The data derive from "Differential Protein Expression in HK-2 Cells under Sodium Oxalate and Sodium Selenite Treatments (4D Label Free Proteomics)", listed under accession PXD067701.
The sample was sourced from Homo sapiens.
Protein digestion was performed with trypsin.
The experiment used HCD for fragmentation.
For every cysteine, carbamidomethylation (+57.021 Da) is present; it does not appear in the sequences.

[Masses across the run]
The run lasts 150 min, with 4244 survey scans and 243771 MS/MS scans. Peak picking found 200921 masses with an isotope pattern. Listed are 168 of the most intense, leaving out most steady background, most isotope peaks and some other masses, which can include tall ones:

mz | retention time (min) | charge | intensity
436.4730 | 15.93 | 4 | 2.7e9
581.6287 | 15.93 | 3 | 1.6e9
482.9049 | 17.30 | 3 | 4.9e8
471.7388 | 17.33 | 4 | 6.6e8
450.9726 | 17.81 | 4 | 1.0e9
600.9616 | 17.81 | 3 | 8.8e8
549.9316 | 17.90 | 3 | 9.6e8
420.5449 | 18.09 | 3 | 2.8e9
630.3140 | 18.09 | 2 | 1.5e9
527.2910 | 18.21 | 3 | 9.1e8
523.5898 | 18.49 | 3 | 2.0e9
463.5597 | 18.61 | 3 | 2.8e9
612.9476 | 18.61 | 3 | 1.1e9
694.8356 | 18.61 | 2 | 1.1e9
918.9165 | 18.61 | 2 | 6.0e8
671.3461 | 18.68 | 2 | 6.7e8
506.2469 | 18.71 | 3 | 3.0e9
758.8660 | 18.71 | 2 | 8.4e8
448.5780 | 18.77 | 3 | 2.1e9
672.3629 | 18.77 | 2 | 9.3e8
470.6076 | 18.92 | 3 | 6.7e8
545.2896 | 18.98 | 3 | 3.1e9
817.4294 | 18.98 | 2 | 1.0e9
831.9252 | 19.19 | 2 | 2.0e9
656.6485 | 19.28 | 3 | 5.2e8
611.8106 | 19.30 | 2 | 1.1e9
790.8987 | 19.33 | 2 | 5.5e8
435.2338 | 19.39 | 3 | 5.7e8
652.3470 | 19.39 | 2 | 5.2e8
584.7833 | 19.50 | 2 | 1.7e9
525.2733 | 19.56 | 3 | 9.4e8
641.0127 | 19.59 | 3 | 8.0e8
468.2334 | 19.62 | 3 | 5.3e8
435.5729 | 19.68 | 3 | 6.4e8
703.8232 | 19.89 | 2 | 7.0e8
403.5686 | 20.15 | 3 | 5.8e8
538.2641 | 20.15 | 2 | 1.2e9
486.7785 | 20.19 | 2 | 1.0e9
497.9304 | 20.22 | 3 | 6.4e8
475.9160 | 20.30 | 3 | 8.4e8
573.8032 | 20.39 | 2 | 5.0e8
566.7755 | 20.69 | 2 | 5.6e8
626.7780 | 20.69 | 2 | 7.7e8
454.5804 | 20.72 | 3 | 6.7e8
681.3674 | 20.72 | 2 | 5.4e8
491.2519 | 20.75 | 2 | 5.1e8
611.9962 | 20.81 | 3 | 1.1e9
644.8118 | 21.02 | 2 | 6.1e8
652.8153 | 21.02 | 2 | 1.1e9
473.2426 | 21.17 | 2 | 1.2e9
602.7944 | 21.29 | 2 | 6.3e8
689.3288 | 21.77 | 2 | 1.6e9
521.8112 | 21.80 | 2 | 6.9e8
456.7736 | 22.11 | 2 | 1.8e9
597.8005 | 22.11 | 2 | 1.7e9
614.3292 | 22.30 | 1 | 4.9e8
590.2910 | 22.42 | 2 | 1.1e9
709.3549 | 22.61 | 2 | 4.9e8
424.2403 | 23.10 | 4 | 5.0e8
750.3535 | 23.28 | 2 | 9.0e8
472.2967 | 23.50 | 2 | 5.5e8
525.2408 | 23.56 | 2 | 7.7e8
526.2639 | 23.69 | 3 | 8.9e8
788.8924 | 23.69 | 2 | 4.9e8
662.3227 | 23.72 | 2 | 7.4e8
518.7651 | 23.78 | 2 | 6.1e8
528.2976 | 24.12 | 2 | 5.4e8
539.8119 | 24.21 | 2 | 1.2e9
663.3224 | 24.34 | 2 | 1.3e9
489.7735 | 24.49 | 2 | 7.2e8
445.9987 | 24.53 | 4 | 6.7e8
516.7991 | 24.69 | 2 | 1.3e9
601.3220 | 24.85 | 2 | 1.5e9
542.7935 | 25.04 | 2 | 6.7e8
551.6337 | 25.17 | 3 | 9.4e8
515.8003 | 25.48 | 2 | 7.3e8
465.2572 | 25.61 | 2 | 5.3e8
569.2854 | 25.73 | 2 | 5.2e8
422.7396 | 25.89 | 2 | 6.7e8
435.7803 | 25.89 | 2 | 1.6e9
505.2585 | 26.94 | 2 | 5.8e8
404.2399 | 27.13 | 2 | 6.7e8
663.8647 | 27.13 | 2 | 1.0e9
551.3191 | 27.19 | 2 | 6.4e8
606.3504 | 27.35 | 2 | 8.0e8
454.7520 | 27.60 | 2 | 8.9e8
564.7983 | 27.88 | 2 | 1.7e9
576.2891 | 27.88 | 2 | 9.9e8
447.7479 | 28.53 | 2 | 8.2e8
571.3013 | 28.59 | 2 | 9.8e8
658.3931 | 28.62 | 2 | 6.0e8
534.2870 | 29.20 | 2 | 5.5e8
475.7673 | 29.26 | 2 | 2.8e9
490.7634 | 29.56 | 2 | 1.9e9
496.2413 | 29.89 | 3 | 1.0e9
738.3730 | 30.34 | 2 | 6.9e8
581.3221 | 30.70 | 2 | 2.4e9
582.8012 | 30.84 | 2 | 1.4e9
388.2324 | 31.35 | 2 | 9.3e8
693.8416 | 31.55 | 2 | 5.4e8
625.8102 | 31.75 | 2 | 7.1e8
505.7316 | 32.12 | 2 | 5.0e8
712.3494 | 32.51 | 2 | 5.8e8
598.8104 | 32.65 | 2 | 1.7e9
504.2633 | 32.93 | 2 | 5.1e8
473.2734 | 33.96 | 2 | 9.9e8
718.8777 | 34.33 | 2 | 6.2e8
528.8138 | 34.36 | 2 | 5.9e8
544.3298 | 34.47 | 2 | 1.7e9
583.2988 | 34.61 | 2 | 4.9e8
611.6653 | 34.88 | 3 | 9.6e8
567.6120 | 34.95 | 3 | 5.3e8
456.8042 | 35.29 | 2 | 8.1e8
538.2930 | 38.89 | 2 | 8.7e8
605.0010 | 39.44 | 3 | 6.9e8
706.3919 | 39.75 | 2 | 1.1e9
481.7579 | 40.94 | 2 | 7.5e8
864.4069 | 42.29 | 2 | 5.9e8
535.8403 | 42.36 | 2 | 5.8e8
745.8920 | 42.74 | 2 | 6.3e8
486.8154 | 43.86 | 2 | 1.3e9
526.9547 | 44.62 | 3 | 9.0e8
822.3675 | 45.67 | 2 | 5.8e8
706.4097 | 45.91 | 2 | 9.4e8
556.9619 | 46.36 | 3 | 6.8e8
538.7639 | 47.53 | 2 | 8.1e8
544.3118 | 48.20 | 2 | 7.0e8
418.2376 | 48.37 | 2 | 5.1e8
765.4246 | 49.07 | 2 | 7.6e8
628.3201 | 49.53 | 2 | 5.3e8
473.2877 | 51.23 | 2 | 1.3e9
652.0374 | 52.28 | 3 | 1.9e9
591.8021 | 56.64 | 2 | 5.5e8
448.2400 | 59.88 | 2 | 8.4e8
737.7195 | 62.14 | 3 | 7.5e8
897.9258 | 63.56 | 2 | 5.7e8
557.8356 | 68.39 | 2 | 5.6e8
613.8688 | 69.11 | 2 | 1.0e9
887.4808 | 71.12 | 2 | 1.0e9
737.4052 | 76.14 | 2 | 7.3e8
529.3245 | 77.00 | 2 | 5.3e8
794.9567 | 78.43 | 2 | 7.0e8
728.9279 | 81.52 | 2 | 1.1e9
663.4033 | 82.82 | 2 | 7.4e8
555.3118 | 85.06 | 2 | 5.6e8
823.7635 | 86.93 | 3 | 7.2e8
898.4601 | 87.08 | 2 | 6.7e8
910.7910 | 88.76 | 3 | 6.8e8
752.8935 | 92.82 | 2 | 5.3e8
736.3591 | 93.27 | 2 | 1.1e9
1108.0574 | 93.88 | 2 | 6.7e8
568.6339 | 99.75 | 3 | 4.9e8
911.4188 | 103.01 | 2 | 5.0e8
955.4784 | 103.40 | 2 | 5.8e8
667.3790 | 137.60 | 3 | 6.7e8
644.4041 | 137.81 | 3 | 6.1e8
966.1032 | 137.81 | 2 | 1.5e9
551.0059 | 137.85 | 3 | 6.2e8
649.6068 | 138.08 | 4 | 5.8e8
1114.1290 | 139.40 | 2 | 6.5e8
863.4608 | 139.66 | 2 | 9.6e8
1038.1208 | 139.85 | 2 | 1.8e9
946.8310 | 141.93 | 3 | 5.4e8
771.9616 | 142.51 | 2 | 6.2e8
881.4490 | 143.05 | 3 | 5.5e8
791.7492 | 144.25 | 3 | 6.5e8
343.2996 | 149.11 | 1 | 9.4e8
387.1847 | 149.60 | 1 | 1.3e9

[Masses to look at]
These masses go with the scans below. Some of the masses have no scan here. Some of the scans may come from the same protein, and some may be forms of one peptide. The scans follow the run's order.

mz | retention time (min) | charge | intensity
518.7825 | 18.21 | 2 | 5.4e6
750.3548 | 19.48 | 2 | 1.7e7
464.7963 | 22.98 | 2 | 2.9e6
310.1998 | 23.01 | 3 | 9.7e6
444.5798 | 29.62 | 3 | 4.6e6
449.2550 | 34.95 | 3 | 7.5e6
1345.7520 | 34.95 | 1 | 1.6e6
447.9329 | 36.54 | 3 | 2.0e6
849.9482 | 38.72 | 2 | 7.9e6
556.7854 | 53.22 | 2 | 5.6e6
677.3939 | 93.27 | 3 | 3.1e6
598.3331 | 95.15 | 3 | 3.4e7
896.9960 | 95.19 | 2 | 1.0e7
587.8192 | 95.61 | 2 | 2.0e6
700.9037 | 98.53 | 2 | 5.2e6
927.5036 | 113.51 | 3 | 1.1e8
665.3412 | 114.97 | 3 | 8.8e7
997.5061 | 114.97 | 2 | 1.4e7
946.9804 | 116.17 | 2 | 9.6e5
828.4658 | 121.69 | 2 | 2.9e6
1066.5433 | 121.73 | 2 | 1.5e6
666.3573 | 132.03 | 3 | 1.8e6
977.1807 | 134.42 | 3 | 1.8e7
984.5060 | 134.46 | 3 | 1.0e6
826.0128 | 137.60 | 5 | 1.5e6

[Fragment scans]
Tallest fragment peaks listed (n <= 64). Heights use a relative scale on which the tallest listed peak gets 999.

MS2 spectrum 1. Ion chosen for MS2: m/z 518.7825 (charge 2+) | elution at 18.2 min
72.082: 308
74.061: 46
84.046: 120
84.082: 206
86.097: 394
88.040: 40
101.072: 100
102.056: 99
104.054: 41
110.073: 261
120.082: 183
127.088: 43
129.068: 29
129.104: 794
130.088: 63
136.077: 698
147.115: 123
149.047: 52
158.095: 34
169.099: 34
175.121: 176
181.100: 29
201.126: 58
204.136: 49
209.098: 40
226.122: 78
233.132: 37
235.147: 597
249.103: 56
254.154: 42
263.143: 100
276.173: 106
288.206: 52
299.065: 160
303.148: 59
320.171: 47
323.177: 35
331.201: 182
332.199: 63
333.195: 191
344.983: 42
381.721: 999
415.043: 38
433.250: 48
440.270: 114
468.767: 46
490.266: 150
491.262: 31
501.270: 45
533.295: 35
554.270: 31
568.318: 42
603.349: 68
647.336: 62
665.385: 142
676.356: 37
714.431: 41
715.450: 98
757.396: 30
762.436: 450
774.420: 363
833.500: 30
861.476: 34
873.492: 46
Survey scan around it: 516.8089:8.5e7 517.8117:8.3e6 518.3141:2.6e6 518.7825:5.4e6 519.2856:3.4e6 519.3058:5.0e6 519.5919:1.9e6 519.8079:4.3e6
Putative peptide: YVGNLGTGAGK (prob. 95%)
Protein: Serine/arginine-rich splicing factor 7 (SRSF7, Q16629)
Ion assignments: y1 (147.115), y2 (204.136), y4 (332.199), y5 (433.250), y6 (490.266), y7 (603.349), y9 (774.420), y10 (873.492), b2 (263.143), y1-H2O (129.104), y1-NH3 (130.088), y9-NH3 (757.396), a2 (235.147), immonium V (72.082), immonium T (74.061), immonium K-NH3 (84.082), immonium L/I (86.097), immonium Y (136.077)

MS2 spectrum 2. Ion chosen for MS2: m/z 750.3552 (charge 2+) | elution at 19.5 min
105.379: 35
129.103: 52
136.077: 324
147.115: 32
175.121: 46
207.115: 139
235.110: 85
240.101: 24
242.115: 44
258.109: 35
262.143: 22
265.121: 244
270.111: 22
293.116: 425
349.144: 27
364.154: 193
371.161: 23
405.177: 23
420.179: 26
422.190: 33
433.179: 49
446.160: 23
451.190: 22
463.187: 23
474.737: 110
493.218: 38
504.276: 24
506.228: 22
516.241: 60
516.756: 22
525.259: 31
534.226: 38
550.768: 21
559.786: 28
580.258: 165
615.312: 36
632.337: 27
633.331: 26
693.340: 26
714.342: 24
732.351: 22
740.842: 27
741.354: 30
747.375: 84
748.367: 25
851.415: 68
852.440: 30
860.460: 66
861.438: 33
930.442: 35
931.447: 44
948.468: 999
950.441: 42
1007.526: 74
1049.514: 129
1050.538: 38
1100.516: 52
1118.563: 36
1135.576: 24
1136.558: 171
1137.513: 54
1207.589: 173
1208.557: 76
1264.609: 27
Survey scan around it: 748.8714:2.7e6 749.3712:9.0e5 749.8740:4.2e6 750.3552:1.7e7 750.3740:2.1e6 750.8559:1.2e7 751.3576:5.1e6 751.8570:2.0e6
Putative peptide: YEASTPTGISASCR (prob. 99%)
Protein: Lamina-associated polypeptide 2, isoforms beta/gamma (TMPO, P42167)
Ion assignments: y1 (175.121), y3 (422.190), y4 (493.218), y5 (580.258), y6 (693.340), y8 (851.415), y9 (948.468), y9^2 (474.737), y10 (1049.514), y10^2 (525.259), y11 (1136.558), y12 (1207.589), b2 (293.116), b3 (364.154), b4 (451.190), y7-H2O (732.351), y9-NH3 (931.447), y10-NH3^2 (516.756), b4-H2O (433.179), b5-H2O (534.226), a2 (265.121), p-H2O^2 (741.354), immonium Y (136.077)

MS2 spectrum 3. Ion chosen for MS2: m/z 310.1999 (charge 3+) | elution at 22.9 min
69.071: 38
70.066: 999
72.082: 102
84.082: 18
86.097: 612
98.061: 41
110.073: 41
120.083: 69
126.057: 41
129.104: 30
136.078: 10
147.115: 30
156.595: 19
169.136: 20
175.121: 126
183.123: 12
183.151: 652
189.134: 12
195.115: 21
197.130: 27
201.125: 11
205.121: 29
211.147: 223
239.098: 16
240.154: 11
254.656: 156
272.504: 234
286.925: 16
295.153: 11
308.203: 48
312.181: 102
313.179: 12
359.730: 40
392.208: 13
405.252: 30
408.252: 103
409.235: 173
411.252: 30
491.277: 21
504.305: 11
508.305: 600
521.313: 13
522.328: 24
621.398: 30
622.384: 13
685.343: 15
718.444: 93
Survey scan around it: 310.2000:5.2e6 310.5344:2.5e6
Putative peptide: IPPIPVHR (prob. 99%)
Protein: General transcription factor 3C polypeptide 1 (GTF3C1, Q12789)
Ion assignments: y1 (175.121), y2 (312.181), y2^2 (156.595), y3 (411.252), y4 (508.305), y4^2 (254.656), y6 (718.444), y6^2 (359.730), y6^3 (240.154), y7^2 (408.252), y7^3 (272.504), b2 (211.147), b3 (308.203), y2-NH3 (295.153), y4-NH3 (491.277), a2 (183.151), internal PV-CO (169.136), internal PP (195.115), internal PV (197.130), internal PPIP (405.252), immonium P (70.066), immonium V (72.082), immonium L/I (86.097), immonium H (110.073)

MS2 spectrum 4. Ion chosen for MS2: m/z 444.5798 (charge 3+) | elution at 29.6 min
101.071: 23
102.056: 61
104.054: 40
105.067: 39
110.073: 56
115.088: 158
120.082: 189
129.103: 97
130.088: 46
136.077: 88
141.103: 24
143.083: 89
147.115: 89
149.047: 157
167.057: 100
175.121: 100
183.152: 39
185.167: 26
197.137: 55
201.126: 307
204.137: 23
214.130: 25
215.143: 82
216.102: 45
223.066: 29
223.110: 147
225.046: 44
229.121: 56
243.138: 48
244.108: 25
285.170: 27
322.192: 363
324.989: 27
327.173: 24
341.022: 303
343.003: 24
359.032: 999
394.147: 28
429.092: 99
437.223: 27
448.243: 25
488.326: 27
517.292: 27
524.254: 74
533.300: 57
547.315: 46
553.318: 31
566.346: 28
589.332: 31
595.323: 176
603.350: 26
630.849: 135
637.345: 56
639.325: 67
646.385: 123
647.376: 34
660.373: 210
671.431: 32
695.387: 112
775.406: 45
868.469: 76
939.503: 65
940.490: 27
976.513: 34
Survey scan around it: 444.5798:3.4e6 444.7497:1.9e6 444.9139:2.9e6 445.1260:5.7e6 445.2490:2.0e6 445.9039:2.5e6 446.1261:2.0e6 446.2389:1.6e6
Putative peptide: AAGRPLELSDFR (prob. 99%)
Protein: Lamina-associated polypeptide 2, isoforms beta/gamma (TMPO, P42167)
Ion assignments: y1 (175.121), y2 (322.192), y3 (437.223), y4 (524.254), y5 (637.345), y8 (976.513), y10^2 (595.323), y11^2 (630.849), b2 (143.083), b6 (566.346), b7 (695.387), a2 (115.088), internal AGR (285.170), immonium E (102.056), immonium F (120.082)

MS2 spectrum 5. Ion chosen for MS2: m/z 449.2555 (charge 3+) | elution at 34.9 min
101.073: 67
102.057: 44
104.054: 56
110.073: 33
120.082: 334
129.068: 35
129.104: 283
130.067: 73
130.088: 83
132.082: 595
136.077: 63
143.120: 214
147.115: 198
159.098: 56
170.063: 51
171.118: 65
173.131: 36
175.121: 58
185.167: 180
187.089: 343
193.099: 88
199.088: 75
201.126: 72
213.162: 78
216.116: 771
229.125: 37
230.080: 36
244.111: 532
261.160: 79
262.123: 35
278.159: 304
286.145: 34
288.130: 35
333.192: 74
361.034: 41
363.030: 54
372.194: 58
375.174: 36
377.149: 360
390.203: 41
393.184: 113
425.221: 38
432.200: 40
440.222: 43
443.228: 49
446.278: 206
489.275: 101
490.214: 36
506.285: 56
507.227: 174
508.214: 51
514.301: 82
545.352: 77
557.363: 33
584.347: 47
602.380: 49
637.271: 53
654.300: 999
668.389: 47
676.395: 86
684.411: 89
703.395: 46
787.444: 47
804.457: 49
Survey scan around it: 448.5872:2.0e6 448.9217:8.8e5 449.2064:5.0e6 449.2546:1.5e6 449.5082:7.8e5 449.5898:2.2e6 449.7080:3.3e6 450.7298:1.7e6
Putative peptide: AGVNTVTTLVENK (prob. 90%)
Protein: Large ribosomal subunit protein eL8 (RPL7A, P62424)
Ion assignments: y1 (147.115), y2 (261.160), y3 (390.203), y4 (489.275), y6 (703.395), y7 (804.457), b2 (129.068), b5 (443.228), y1-H2O (129.104), y1-NH3 (130.088), y3-H2O (372.194), y3-NH3^2 (187.089), y5-H2O (584.347), y7-NH3 (787.444), b5-H2O (425.221), a2 (101.073), immonium E (102.057)

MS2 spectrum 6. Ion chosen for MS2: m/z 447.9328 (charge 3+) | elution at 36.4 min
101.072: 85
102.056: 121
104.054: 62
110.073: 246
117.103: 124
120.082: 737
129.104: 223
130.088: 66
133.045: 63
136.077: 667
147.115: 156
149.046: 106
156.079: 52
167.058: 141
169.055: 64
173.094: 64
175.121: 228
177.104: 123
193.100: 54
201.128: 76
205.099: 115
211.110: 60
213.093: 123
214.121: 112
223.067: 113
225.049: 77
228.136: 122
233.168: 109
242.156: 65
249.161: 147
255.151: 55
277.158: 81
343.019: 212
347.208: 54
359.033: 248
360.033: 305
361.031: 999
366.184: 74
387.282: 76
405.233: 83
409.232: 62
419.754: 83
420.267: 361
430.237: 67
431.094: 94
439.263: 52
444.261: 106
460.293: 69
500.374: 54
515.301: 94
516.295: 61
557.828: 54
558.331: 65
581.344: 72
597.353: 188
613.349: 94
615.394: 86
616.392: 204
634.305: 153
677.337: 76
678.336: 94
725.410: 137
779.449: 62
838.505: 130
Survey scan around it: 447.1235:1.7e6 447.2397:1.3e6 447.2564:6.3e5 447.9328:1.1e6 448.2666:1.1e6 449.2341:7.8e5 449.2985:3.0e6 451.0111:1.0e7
Putative peptide: VQLYLQHLTAR (prob. 99%)
Protein: Lamina-associated polypeptide 2, isoforms beta/gamma (TMPO, P42167)
Ion assignments: y1 (175.121), y3 (347.208), y4 (460.293), y5 (597.353), y6 (725.410), y7 (838.505), y7^2 (419.754), y9^2 (557.828), b2 (228.136), y10-NH3^2 (613.349), b2-NH3 (211.110), immonium Q (101.072), immonium H (110.073), immonium Y (136.077), y9^2 13C (558.331)

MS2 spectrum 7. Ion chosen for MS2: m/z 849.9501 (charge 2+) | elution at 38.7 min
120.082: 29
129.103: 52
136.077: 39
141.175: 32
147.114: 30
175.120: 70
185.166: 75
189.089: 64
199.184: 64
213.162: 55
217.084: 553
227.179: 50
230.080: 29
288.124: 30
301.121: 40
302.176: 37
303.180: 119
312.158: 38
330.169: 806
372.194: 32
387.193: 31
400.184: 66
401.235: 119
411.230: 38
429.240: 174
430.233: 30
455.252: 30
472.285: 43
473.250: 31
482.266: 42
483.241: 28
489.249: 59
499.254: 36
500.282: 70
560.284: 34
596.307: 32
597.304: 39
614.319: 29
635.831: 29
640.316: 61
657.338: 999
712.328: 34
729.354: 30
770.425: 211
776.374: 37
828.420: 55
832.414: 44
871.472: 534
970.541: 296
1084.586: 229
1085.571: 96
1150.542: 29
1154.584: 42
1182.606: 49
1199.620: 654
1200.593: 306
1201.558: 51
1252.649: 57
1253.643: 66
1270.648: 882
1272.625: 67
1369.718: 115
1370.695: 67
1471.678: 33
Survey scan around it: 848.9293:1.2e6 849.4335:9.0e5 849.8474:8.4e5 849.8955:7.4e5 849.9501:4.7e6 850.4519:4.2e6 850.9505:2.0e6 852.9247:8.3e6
Putative peptide: SELVANN[Deamidated]VTLPAGEQR (prob. 90%); alternatively SELVAN[Deamidated]NVTLPAGEQR (prob. 5%)
The fragments leave the site open.
Protein: Lamina-associated polypeptide 2, isoforms beta/gamma (TMPO, P42167)
Ion assignments for the first candidate: y1 (175.120), y2 (303.180), y4 (489.249), y5 (560.284), y6 (657.338), y7 (770.425), y8 (871.472), y9 (970.541), y10 (1085.571), y11 (1199.620), y12 (1270.648), y12^2 (635.831), y13 (1369.718), b2 (217.084), b3 (330.169), b4 (429.240), b5 (500.282), b6 (614.319), b7 (729.354), b8 (828.420), y6-NH3 (640.316), y12-H2O (1252.649), b3-H2O (312.158), b4-H2O (411.230), b5-H2O (482.266), b6-H2O (596.307), b7-NH3 (712.328), a2 (189.089), a3 (302.176), a5 (472.285), internal LV-CO (185.166), internal LV (213.162), internal NN[Deamidated] (230.080), internal VANN[Deamidated] (400.184), y12-H2O 13C (1253.643)

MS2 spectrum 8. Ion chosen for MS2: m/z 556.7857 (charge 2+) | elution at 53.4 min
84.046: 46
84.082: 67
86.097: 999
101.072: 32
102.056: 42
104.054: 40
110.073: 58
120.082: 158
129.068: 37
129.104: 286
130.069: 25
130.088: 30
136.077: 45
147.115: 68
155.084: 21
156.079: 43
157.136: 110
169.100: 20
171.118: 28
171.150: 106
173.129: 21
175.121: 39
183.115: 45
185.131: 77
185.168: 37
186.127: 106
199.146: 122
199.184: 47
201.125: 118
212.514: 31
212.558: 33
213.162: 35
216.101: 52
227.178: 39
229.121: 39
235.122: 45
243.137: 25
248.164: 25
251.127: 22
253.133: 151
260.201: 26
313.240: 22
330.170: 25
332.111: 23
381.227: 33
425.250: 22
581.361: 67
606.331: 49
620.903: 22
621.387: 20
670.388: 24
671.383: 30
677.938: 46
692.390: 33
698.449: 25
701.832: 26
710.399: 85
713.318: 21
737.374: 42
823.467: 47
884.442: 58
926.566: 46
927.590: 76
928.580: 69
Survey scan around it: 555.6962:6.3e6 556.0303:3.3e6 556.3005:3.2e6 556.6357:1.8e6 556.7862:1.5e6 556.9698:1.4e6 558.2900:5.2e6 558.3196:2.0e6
Putative peptide: EVFMCSVLK (prob. 75%)
Protein: Small COPII coat GTPase SAR1A (SAR1A, Q9NR31) (or a close relative), if the peptide is right
Ion assignments: y1 (147.115), y2 (260.201), y5 (606.331), y6 (737.374), y7 (884.442), b2 (229.121), y1-H2O (129.104), y1-NH3 (130.088), a1 (102.056), a2 (201.125), immonium E-H2O (84.046), immonium K-NH3 (84.082), immonium L/I (86.097), immonium M (104.054), immonium F (120.082)

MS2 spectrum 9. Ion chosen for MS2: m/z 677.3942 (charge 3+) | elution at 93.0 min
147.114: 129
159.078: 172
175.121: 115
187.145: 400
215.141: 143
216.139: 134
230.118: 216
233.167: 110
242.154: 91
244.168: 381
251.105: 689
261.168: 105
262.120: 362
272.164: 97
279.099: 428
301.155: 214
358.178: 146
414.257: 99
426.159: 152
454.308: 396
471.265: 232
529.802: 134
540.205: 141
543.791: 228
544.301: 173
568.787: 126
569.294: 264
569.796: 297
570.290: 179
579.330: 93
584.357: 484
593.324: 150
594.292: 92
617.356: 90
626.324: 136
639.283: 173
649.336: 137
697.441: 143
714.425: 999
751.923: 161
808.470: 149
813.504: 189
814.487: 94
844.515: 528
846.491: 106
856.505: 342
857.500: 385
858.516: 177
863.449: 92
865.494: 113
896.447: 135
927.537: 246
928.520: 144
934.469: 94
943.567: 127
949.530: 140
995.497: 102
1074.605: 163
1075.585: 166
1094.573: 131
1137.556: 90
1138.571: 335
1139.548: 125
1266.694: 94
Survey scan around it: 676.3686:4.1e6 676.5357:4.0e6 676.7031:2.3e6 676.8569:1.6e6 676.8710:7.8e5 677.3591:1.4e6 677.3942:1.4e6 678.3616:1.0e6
Putative peptide: not identified

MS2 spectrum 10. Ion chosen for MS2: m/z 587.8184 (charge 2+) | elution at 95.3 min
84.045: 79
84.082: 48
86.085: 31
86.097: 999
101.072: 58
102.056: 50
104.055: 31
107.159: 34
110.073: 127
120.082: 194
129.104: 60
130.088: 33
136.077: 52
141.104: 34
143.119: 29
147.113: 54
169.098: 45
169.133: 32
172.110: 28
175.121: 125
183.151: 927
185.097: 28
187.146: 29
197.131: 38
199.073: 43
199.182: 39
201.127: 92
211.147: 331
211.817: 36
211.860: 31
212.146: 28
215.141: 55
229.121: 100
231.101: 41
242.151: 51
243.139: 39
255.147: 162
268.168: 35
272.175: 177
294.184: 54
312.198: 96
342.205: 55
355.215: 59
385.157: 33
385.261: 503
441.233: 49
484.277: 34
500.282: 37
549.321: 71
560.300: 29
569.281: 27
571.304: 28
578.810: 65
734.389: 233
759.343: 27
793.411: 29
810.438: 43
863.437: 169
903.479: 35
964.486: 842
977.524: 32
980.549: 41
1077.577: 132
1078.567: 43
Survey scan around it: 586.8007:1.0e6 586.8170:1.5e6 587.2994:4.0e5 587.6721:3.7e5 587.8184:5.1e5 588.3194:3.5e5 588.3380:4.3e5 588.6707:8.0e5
Putative peptide: PITEFSDIPR (prob. 99%)
Protein: Lamina-associated polypeptide 2, isoforms beta/gamma (TMPO, P42167)
Ion assignments: y1 (175.121), y2 (272.175), y3 (385.261), y4 (500.282), y6 (734.389), y7 (863.437), y8 (964.486), y9 (1077.577), b2 (211.147), b3 (312.198), b4 (441.233), y2-NH3 (255.147), b3-H2O (294.184), a2 (183.151), p-H2O^2 (578.810), internal IT-CO (187.146), internal IT-H2O (197.131), internal DI-CO (201.127), internal IT (215.141), internal DI (229.121), internal TE (231.101), immonium E-H2O (84.045), immonium L/I (86.097), immonium E (102.056), immonium F (120.082)

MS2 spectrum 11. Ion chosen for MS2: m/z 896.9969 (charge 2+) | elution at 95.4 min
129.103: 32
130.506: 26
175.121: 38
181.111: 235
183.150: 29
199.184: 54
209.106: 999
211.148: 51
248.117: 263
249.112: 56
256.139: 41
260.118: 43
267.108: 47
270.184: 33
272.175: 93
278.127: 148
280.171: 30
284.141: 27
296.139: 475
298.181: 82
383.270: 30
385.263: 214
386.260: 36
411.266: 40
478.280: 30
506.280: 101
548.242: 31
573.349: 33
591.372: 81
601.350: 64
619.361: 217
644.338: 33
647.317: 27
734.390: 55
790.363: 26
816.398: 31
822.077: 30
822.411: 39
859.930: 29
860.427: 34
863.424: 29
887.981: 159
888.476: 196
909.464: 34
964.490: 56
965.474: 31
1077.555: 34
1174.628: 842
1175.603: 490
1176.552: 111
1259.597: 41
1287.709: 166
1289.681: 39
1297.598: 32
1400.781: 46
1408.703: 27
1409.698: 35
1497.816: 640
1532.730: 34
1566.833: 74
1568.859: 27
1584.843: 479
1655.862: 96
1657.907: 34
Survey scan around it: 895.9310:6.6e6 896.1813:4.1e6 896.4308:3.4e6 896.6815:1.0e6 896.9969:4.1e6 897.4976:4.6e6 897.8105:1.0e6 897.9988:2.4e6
Against scan 10, the neutral mass is about 618.36 Da heavier. The peaks in common include scan 10's y1, y2, y3, y6, y7, y8 and y9.
Putative peptide: HASPILPITEFSDIPR (prob. 99%)
Protein: Lamina-associated polypeptide 2, isoforms beta/gamma (TMPO, P42167)
Ion assignments: y1 (175.121), y2 (272.175), y3 (385.263), y6 (734.390), y7 (863.424), y8 (964.490), y9 (1077.555), y10 (1174.628), y11 (1287.709), y11^2 (644.338), y12 (1400.781), y13 (1497.816), y14 (1584.843), b2 (209.106), b3 (296.139), b5 (506.280), b6 (619.361), b13 (1408.703), y14-H2O (1566.833), b3-H2O (278.127), b6-H2O (601.350), a2 (181.111), a5 (478.280), p-H2O^2 (887.981), p-NH3^2 (888.476), internal PI-CO (183.150), internal PI (211.148), internal SPI-H2O (280.171), internal SPI (298.181), internal SPIL (411.266), b13 13C (1409.698)

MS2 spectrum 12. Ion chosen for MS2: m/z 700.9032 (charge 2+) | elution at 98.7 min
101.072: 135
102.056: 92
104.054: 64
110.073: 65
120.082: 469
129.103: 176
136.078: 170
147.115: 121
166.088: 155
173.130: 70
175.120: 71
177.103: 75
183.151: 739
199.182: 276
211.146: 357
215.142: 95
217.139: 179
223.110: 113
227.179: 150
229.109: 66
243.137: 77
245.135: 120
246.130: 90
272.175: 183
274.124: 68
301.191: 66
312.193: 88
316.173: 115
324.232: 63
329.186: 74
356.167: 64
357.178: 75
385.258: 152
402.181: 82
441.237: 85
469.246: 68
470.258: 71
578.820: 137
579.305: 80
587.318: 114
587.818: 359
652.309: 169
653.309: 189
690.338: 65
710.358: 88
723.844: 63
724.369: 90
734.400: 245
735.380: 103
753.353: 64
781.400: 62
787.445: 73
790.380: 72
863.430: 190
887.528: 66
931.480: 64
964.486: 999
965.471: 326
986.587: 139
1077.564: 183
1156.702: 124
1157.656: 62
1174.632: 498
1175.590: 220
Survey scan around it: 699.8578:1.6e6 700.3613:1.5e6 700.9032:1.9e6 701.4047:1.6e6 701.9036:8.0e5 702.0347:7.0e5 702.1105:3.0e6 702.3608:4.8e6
Compared with scan 10, the neutral mass is about 226.17 Da heavier. The peaks in common include that scan's y1, y2, y3, y6, y7, y8 and y9.
Putative peptide: ILPITEFSDIPR (prob. 99%)
Protein: Lamina-associated polypeptide 2, isoforms beta/gamma (TMPO, P42167)
Ion assignments: y1 (175.120), y2 (272.175), y3 (385.258), y5 (587.318), y6 (734.400), y7 (863.430), y8 (964.486), y9 (1077.564), y10 (1174.632), y10^2 (587.818), b2 (227.179), b3 (324.232), y10-H2O^2 (578.820), y10-NH3^2 (579.305), a2 (199.182), internal PITE (441.237), immonium E (102.056), immonium F (120.082)

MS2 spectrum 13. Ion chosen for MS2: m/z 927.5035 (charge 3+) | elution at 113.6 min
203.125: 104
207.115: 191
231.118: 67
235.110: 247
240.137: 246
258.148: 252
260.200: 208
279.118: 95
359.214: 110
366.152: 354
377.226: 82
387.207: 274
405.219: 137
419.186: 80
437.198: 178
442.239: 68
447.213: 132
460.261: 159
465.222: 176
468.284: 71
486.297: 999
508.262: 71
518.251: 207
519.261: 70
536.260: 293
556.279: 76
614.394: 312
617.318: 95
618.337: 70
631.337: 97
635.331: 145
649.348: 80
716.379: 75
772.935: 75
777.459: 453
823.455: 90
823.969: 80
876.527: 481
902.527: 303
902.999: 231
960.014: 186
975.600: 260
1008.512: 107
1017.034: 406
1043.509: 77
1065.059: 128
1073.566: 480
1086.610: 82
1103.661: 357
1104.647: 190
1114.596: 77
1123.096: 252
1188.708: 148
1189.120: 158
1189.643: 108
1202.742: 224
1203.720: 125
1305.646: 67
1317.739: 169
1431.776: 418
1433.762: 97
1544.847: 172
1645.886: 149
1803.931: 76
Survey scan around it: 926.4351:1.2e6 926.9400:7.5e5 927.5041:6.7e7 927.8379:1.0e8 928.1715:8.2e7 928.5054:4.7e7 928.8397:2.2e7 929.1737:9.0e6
Putative peptide: EKFSSALRNSNLEIPDTLQELFAR selected as M+2 (prob. 45%)
Protein: General transcription factor 3C polypeptide 1 (GTF3C1, Q12789), if the peptide is right
Ion assignments: y10 (1189.643), y12 (1431.776), y12^2 (716.379), y13 (1544.847), y13^2 (772.935), y18^2 (1065.059), b2 (258.148), b3 (405.219), b8^2 (460.261), b18^2 (1008.512), y5-NH3 (618.337), b2-H2O (240.137), b3-H2O (387.207), b9-H2O^2 (508.262), a3 (377.226)

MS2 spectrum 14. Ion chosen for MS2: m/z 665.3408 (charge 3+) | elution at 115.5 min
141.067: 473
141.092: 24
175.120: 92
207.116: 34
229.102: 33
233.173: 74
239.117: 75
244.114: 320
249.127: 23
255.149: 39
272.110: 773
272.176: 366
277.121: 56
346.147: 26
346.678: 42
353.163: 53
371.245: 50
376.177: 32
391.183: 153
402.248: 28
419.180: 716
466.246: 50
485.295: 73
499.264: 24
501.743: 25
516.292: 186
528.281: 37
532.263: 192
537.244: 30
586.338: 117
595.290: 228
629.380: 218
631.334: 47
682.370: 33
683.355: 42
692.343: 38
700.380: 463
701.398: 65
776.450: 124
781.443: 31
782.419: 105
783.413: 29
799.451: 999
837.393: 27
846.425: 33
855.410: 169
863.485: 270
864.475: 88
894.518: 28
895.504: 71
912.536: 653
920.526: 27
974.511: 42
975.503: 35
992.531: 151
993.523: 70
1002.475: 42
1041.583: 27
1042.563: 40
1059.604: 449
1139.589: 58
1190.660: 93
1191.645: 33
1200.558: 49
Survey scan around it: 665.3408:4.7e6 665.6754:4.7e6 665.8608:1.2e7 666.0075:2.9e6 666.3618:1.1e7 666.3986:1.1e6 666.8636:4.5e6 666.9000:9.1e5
Putative peptide: THNLEPYFESFINNLR (prob. 99%)
Protein: Keratin, type II cytoskeletal 1 (KRT1, P04264) (or a close relative), a common contaminant
Ion assignments: y1 (175.120), y3 (402.248), y4 (516.292), y5 (629.380), y6 (776.450), y7 (863.485), y8 (992.531), y9 (1139.589), b2 (239.117), b3 (353.163), b4 (466.246), b5 (595.290), b6 (692.343), b6^2 (346.678), b7 (855.410), b8 (1002.475), b8^2 (501.743), y4-NH3 (499.264), y8-H2O (974.511), y8-NH3 (975.503), b7-H2O (837.393), b10-H2O (1200.558), internal EPYF (537.244)

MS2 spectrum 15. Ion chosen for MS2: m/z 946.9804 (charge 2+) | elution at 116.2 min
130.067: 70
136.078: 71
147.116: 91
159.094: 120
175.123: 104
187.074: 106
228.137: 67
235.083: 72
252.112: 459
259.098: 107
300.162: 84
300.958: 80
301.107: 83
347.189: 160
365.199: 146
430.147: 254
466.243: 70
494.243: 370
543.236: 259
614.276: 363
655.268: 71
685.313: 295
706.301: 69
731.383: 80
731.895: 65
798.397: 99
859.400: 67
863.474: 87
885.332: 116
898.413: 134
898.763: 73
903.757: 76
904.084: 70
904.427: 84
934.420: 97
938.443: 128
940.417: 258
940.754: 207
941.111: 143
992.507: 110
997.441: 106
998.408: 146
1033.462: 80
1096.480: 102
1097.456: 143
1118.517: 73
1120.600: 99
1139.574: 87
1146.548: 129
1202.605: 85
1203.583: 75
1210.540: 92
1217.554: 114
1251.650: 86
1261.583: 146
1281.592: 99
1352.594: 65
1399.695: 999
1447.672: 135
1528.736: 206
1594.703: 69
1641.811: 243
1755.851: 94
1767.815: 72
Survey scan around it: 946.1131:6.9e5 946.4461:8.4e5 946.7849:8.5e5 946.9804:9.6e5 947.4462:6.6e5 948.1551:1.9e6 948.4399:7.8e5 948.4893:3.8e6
Against scan 14, this peptide measures about 101.05 Da lighter. The peaks in common include that scan's y7 and y9. Moved by the same mass: scan 14's b3 to 252.112 (b2 here), b4 to 365.199 (b3 here), b5 to 494.243 (b4 here).
Putative peptide: HNLEPYFESFINNLR (prob. 99%)
Protein: Keratin, type II cytoskeletal 1 (KRT1, P04264) (or a close relative), a common contaminant
Ion assignments: y7 (863.474), y8 (992.507), y9 (1139.574), y11 (1399.695), y12 (1528.736), y13 (1641.811), y14 (1755.851), b2 (252.112), b3 (365.199), b4 (494.243), b2-NH3 (235.083), b3-H2O (347.189), p-NH3^2 (938.443), immonium Y (136.078)

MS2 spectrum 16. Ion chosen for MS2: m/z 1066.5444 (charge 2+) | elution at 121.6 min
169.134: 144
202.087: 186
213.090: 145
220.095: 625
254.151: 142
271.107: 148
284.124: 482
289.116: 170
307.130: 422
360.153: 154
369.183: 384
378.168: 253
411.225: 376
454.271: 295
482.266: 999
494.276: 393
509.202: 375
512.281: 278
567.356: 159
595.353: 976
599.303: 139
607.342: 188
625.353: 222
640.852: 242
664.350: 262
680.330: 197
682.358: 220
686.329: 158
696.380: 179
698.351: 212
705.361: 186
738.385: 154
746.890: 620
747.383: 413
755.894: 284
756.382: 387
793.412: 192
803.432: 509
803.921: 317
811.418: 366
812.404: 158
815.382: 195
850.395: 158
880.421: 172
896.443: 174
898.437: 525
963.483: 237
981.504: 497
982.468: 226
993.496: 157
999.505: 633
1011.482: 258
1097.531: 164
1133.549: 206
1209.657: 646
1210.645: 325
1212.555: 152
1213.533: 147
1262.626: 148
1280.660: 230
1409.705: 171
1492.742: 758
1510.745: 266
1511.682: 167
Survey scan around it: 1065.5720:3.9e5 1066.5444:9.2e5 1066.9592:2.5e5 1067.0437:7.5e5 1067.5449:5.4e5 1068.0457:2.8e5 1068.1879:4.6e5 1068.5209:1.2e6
Putative peptide: IDGPVISESTPIAETIMASSN (prob. 99%)
Protein: Lamina-associated polypeptide 2, isoforms beta/gamma (TMPO, P42167)
Ion assignments: y2 (220.095), y3 (307.130), y4 (378.168), y5 (509.202), y11 (1133.549), b5 (482.266), b6 (595.353), b8 (811.418), b9 (898.437), b10 (999.505), b12 (1209.657), b13 (1280.660), b14 (1409.705), b15 (1510.745), y3-H2O (289.116), y4-H2O (360.153), b8-H2O (793.412), b10-H2O (981.504), b15-H2O (1492.742), a6 (567.356), internal GPV (254.151), internal PIAE (411.225), internal PIAETI (625.353)

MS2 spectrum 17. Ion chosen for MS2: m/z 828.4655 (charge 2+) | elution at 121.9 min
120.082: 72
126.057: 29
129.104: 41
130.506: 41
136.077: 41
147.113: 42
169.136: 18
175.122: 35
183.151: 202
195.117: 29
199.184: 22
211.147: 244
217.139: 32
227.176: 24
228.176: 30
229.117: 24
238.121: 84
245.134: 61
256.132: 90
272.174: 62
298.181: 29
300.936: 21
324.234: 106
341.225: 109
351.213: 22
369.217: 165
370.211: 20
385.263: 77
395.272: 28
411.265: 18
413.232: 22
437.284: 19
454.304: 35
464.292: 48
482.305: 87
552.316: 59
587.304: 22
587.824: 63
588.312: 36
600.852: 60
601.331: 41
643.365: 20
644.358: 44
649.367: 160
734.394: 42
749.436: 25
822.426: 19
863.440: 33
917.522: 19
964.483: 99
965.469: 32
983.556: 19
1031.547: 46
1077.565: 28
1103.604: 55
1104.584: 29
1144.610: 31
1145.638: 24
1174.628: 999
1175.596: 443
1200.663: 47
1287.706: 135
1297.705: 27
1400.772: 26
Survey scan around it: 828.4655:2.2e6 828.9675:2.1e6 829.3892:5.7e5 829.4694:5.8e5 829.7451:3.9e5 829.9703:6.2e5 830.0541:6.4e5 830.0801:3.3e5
Compared with scan 11, this peptide measures about 137.06 Da lighter. The peaks in common include scan 11's y3, y6, y7, y8, y9, y10, y11 and y12. Shifted by that mass: that scan's b5 to 369.217 (b4 here), b6 to 482.305 (b5 here).
Putative peptide: ASPILPITEFSDIPR (prob. 99%)
Protein: Lamina-associated polypeptide 2, isoforms beta/gamma (TMPO, P42167)
Ion assignments: y1 (175.122), y2 (272.174), y3 (385.263), y6 (734.394), y7 (863.440), y8 (964.483), y9 (1077.565), y10 (1174.628), y10^2 (587.824), y11 (1287.706), y11^2 (644.358), y12 (1400.772), y13^2 (749.436), b3 (256.132), b4 (369.217), b5 (482.305), b3-H2O (238.121), b4-H2O (351.213), b5-H2O (464.292), a4 (341.225), a5 (454.304), internal PI-CO (183.151), internal IL-CO (199.184), internal PI (211.147), internal IL (227.176), internal SPI (298.181), internal PIL (324.234), internal SPIL (411.265), internal PITEF (588.312), immonium F (120.082)

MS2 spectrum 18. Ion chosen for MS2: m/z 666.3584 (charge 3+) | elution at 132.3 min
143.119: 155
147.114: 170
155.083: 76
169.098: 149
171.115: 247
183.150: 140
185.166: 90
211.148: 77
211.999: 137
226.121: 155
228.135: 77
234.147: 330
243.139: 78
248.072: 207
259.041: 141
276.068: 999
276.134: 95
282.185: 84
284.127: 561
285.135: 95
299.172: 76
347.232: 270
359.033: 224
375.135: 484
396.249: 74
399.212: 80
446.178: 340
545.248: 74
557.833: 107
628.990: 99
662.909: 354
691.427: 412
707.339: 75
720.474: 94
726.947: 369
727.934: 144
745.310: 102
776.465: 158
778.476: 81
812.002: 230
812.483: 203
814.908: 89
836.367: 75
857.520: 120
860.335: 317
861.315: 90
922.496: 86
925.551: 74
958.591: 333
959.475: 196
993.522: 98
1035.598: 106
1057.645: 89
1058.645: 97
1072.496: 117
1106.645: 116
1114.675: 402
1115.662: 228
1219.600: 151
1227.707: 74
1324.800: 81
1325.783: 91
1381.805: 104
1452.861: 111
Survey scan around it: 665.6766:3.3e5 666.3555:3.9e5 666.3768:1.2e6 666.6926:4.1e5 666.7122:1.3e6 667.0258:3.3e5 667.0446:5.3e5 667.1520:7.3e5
Putative peptide: LPAINGIVFLVDCADHSR (prob. 60%)
Protein: Small COPII coat GTPase SAR1A (SAR1A, Q9NR31), if the peptide is right
Ion assignments: y3 (399.212), y6 (745.310), y7 (860.335), y9 (1072.496), b2 (211.148), b3 (282.185), b8 (778.476), b9 (925.551), y12-H2O^2 (707.339), a2 (183.150)

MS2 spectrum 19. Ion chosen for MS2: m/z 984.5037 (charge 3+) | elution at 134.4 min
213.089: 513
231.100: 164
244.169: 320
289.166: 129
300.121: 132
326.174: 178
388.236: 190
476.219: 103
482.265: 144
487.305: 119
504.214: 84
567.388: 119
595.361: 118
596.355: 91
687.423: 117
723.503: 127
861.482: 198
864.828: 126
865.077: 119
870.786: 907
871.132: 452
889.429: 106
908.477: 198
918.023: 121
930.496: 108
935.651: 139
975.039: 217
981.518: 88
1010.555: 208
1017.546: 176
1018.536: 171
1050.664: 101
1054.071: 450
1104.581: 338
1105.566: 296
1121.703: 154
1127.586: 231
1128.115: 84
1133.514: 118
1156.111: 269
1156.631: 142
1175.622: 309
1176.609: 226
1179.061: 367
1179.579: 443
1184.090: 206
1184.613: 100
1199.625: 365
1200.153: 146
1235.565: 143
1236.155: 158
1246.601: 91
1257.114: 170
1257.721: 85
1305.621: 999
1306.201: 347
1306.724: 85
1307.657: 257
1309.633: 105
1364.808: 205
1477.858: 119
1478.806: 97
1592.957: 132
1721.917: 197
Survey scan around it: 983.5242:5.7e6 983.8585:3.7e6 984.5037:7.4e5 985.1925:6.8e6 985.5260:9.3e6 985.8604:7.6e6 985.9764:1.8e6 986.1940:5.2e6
Putative peptide: IDGPVISESTPIAETIMASSNESLVVNR with a sodium ion in place of a proton (+21.982 Da); the site is not settled (prob. 40%)
Protein: Lamina-associated polypeptide 2, isoforms beta/gamma (TMPO, P42167), if the peptide is right
Ion assignments: y2 (289.166), y3 (388.236), y4 (487.305), y6 (687.423), y9 (1017.546), y10 (1104.581), y11 (1175.622), b5 (482.265), b6 (595.361), y19-H2O^2 (1018.536)

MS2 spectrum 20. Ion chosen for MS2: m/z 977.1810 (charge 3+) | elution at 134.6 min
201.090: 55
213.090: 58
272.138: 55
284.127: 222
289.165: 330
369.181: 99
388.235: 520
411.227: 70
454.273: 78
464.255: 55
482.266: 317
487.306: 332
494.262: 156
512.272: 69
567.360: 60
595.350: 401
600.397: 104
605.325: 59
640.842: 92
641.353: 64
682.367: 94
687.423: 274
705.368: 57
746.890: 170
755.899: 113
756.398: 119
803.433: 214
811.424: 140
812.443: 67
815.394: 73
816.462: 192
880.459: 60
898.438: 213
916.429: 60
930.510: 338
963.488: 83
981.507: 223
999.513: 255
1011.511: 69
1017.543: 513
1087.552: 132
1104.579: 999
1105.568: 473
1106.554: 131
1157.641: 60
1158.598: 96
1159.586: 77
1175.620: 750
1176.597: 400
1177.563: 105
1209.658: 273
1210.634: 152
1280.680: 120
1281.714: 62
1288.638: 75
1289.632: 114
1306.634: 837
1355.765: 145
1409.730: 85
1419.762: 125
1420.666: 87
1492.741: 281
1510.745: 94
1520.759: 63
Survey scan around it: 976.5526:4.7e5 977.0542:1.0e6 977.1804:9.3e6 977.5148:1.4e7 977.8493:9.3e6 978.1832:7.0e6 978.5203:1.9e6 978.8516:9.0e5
Against scan 16, the neutral mass is about 797.45 Da heavier. The peaks in common include that scan's b6, b8, b9, b10, b12, b13, b14 and b15. Shifted by that mass: that scan's y2 to 1017.543 (y9 here), y3 to 1104.579 (y10 here), y4 to 1175.620 (y11 here), y5 to 1306.634 (y12 here).
Putative peptide: IDGPVISESTPIAETIMASSNESLVVNR (prob. 99%)
Protein: Lamina-associated polypeptide 2, isoforms beta/gamma (TMPO, P42167)
Ion assignments: y2 (289.165), y3 (388.235), y4 (487.306), y5 (600.397), y6 (687.423), y7 (816.462), y8 (930.510), y9 (1017.543), y10 (1104.579), y11 (1175.620), y12 (1306.634), y13 (1419.762), y14 (1520.759), b5 (482.266), b6 (595.350), b7 (682.367), b8 (811.424), b9 (898.438), b10 (999.513), b12 (1209.658), b13 (1280.680), b14 (1409.730), b15 (1510.745), y2-NH3 (272.138), y10-NH3 (1087.552), y11-NH3 (1158.598), y12-H2O (1288.638), y12-NH3 (1289.632), y22-NH3^2 (1159.586), b5-H2O (464.255), b9-H2O (880.459), b10-H2O (981.507), b15-H2O (1492.741), a5 (454.273), internal AE (201.090), internal DGPV (369.181), internal PIAE (411.227)

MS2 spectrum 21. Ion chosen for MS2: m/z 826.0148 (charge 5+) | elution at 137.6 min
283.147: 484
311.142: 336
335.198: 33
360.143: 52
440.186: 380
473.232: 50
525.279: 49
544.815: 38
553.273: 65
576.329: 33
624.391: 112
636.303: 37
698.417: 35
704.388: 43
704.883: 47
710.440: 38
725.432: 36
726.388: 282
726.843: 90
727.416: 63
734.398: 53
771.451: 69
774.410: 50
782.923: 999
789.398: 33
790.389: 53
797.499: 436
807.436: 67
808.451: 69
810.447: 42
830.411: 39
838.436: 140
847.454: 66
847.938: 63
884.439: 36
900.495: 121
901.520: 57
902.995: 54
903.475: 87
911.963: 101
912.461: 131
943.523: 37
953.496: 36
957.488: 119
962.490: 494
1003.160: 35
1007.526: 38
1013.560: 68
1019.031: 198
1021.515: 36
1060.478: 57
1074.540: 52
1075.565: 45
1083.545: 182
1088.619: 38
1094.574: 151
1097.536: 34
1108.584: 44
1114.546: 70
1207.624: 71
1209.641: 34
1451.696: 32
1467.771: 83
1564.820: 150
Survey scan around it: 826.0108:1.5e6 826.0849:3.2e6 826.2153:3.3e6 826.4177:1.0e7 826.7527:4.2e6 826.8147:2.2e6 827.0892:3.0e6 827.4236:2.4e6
Putative peptide: VEESFNLQATHDLLYHWQDLEQYDHLEFPGVVPR selected as M+1 (prob. 60%)
Protein: Dol-P-Man:Man(7)GlcNAc(2)-PP-Dol alpha-1,6-mannosyltransferase (ALG12, Q9BV10), if the peptide is right
Ion assignments: y6 (624.391), y7 (771.451), y8 (900.495), y9 (1013.560), y16^2 (957.488), y17^2 (1021.515), y18^2 (1114.546), b14-H2O^2 (790.389), b18-H2O^2 (1097.536)

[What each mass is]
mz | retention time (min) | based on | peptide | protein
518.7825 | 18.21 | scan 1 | YVGNLGTGAGK | SRSF7
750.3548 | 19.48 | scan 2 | YEASTPTGISASCR | TMPO
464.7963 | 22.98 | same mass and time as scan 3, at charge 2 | IPPIPVHR | GTF3C1
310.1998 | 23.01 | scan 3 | IPPIPVHR | GTF3C1
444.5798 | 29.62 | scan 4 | AAGRPLELSDFR | TMPO
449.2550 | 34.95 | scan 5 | AGVNTVTTLVENK | RPL7A
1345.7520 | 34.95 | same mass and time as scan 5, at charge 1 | AGVNTVTTLVENK | RPL7A
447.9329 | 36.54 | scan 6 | VQLYLQHLTAR | TMPO
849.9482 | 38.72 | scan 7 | SELVANN[Deamidated]VTLPAGEQR (site uncertain) | TMPO
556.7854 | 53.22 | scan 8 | EVFMCSVLK (uncertain) | SAR1A (or a close relative), if the peptide is right
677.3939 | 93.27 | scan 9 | unlabelled | -
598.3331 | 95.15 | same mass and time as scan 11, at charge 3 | HASPILPITEFSDIPR | TMPO
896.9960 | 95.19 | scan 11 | HASPILPITEFSDIPR | TMPO
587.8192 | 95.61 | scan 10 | PITEFSDIPR | TMPO
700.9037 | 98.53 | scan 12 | ILPITEFSDIPR | TMPO
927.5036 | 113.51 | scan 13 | EKFSSALRNSNLEIPDTLQELFAR selected as M+2 (only a guess) | GTF3C1, if the peptide is right
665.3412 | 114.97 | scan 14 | THNLEPYFESFINNLR | KRT1 (or a close relative), a contaminant
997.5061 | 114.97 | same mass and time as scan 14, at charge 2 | THNLEPYFESFINNLR | KRT1 (or a close relative), a contaminant
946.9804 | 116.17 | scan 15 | HNLEPYFESFINNLR | KRT1 (or a close relative), a contaminant
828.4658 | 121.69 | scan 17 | ASPILPITEFSDIPR | TMPO
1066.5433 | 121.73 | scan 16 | IDGPVISESTPIAETIMASSN | TMPO
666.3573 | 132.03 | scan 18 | LPAINGIVFLVDCADHSR (uncertain) | SAR1A, if the peptide is right
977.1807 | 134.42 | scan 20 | IDGPVISESTPIAETIMASSNESLVVNR | TMPO
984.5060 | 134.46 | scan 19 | IDGPVISESTPIAETIMASSNESLVVNR + a sodium ion in place of a proton (+21.982 Da) (site open) (only a guess) | TMPO, if the peptide is right
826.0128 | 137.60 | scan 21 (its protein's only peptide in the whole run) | VEESFNLQATHDLLYHWQDLEQYDHLEFPGVVPR selected as M+1 (uncertain) | ALG12, if the peptide is right (rests on one peptide)

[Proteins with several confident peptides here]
- Scans 2, 4, 6, 7, 10, 11, 12, 16, 17 and 20: 10 peptides of Lamina-associated polypeptide 2, isoforms beta/gamma (TMPO, P42167). These scans cover residues 18-33, 38-48, 270-297, 304-319, 351-364 and 370-381 of its 454 residues. Scan 19 may belong here too.
- Scans 14 and 15: 2 peptides of Keratin, type II cytoskeletal 1 (KRT1, P04264), a common contaminant. These scans cover residues 224-239 of its 644 residues.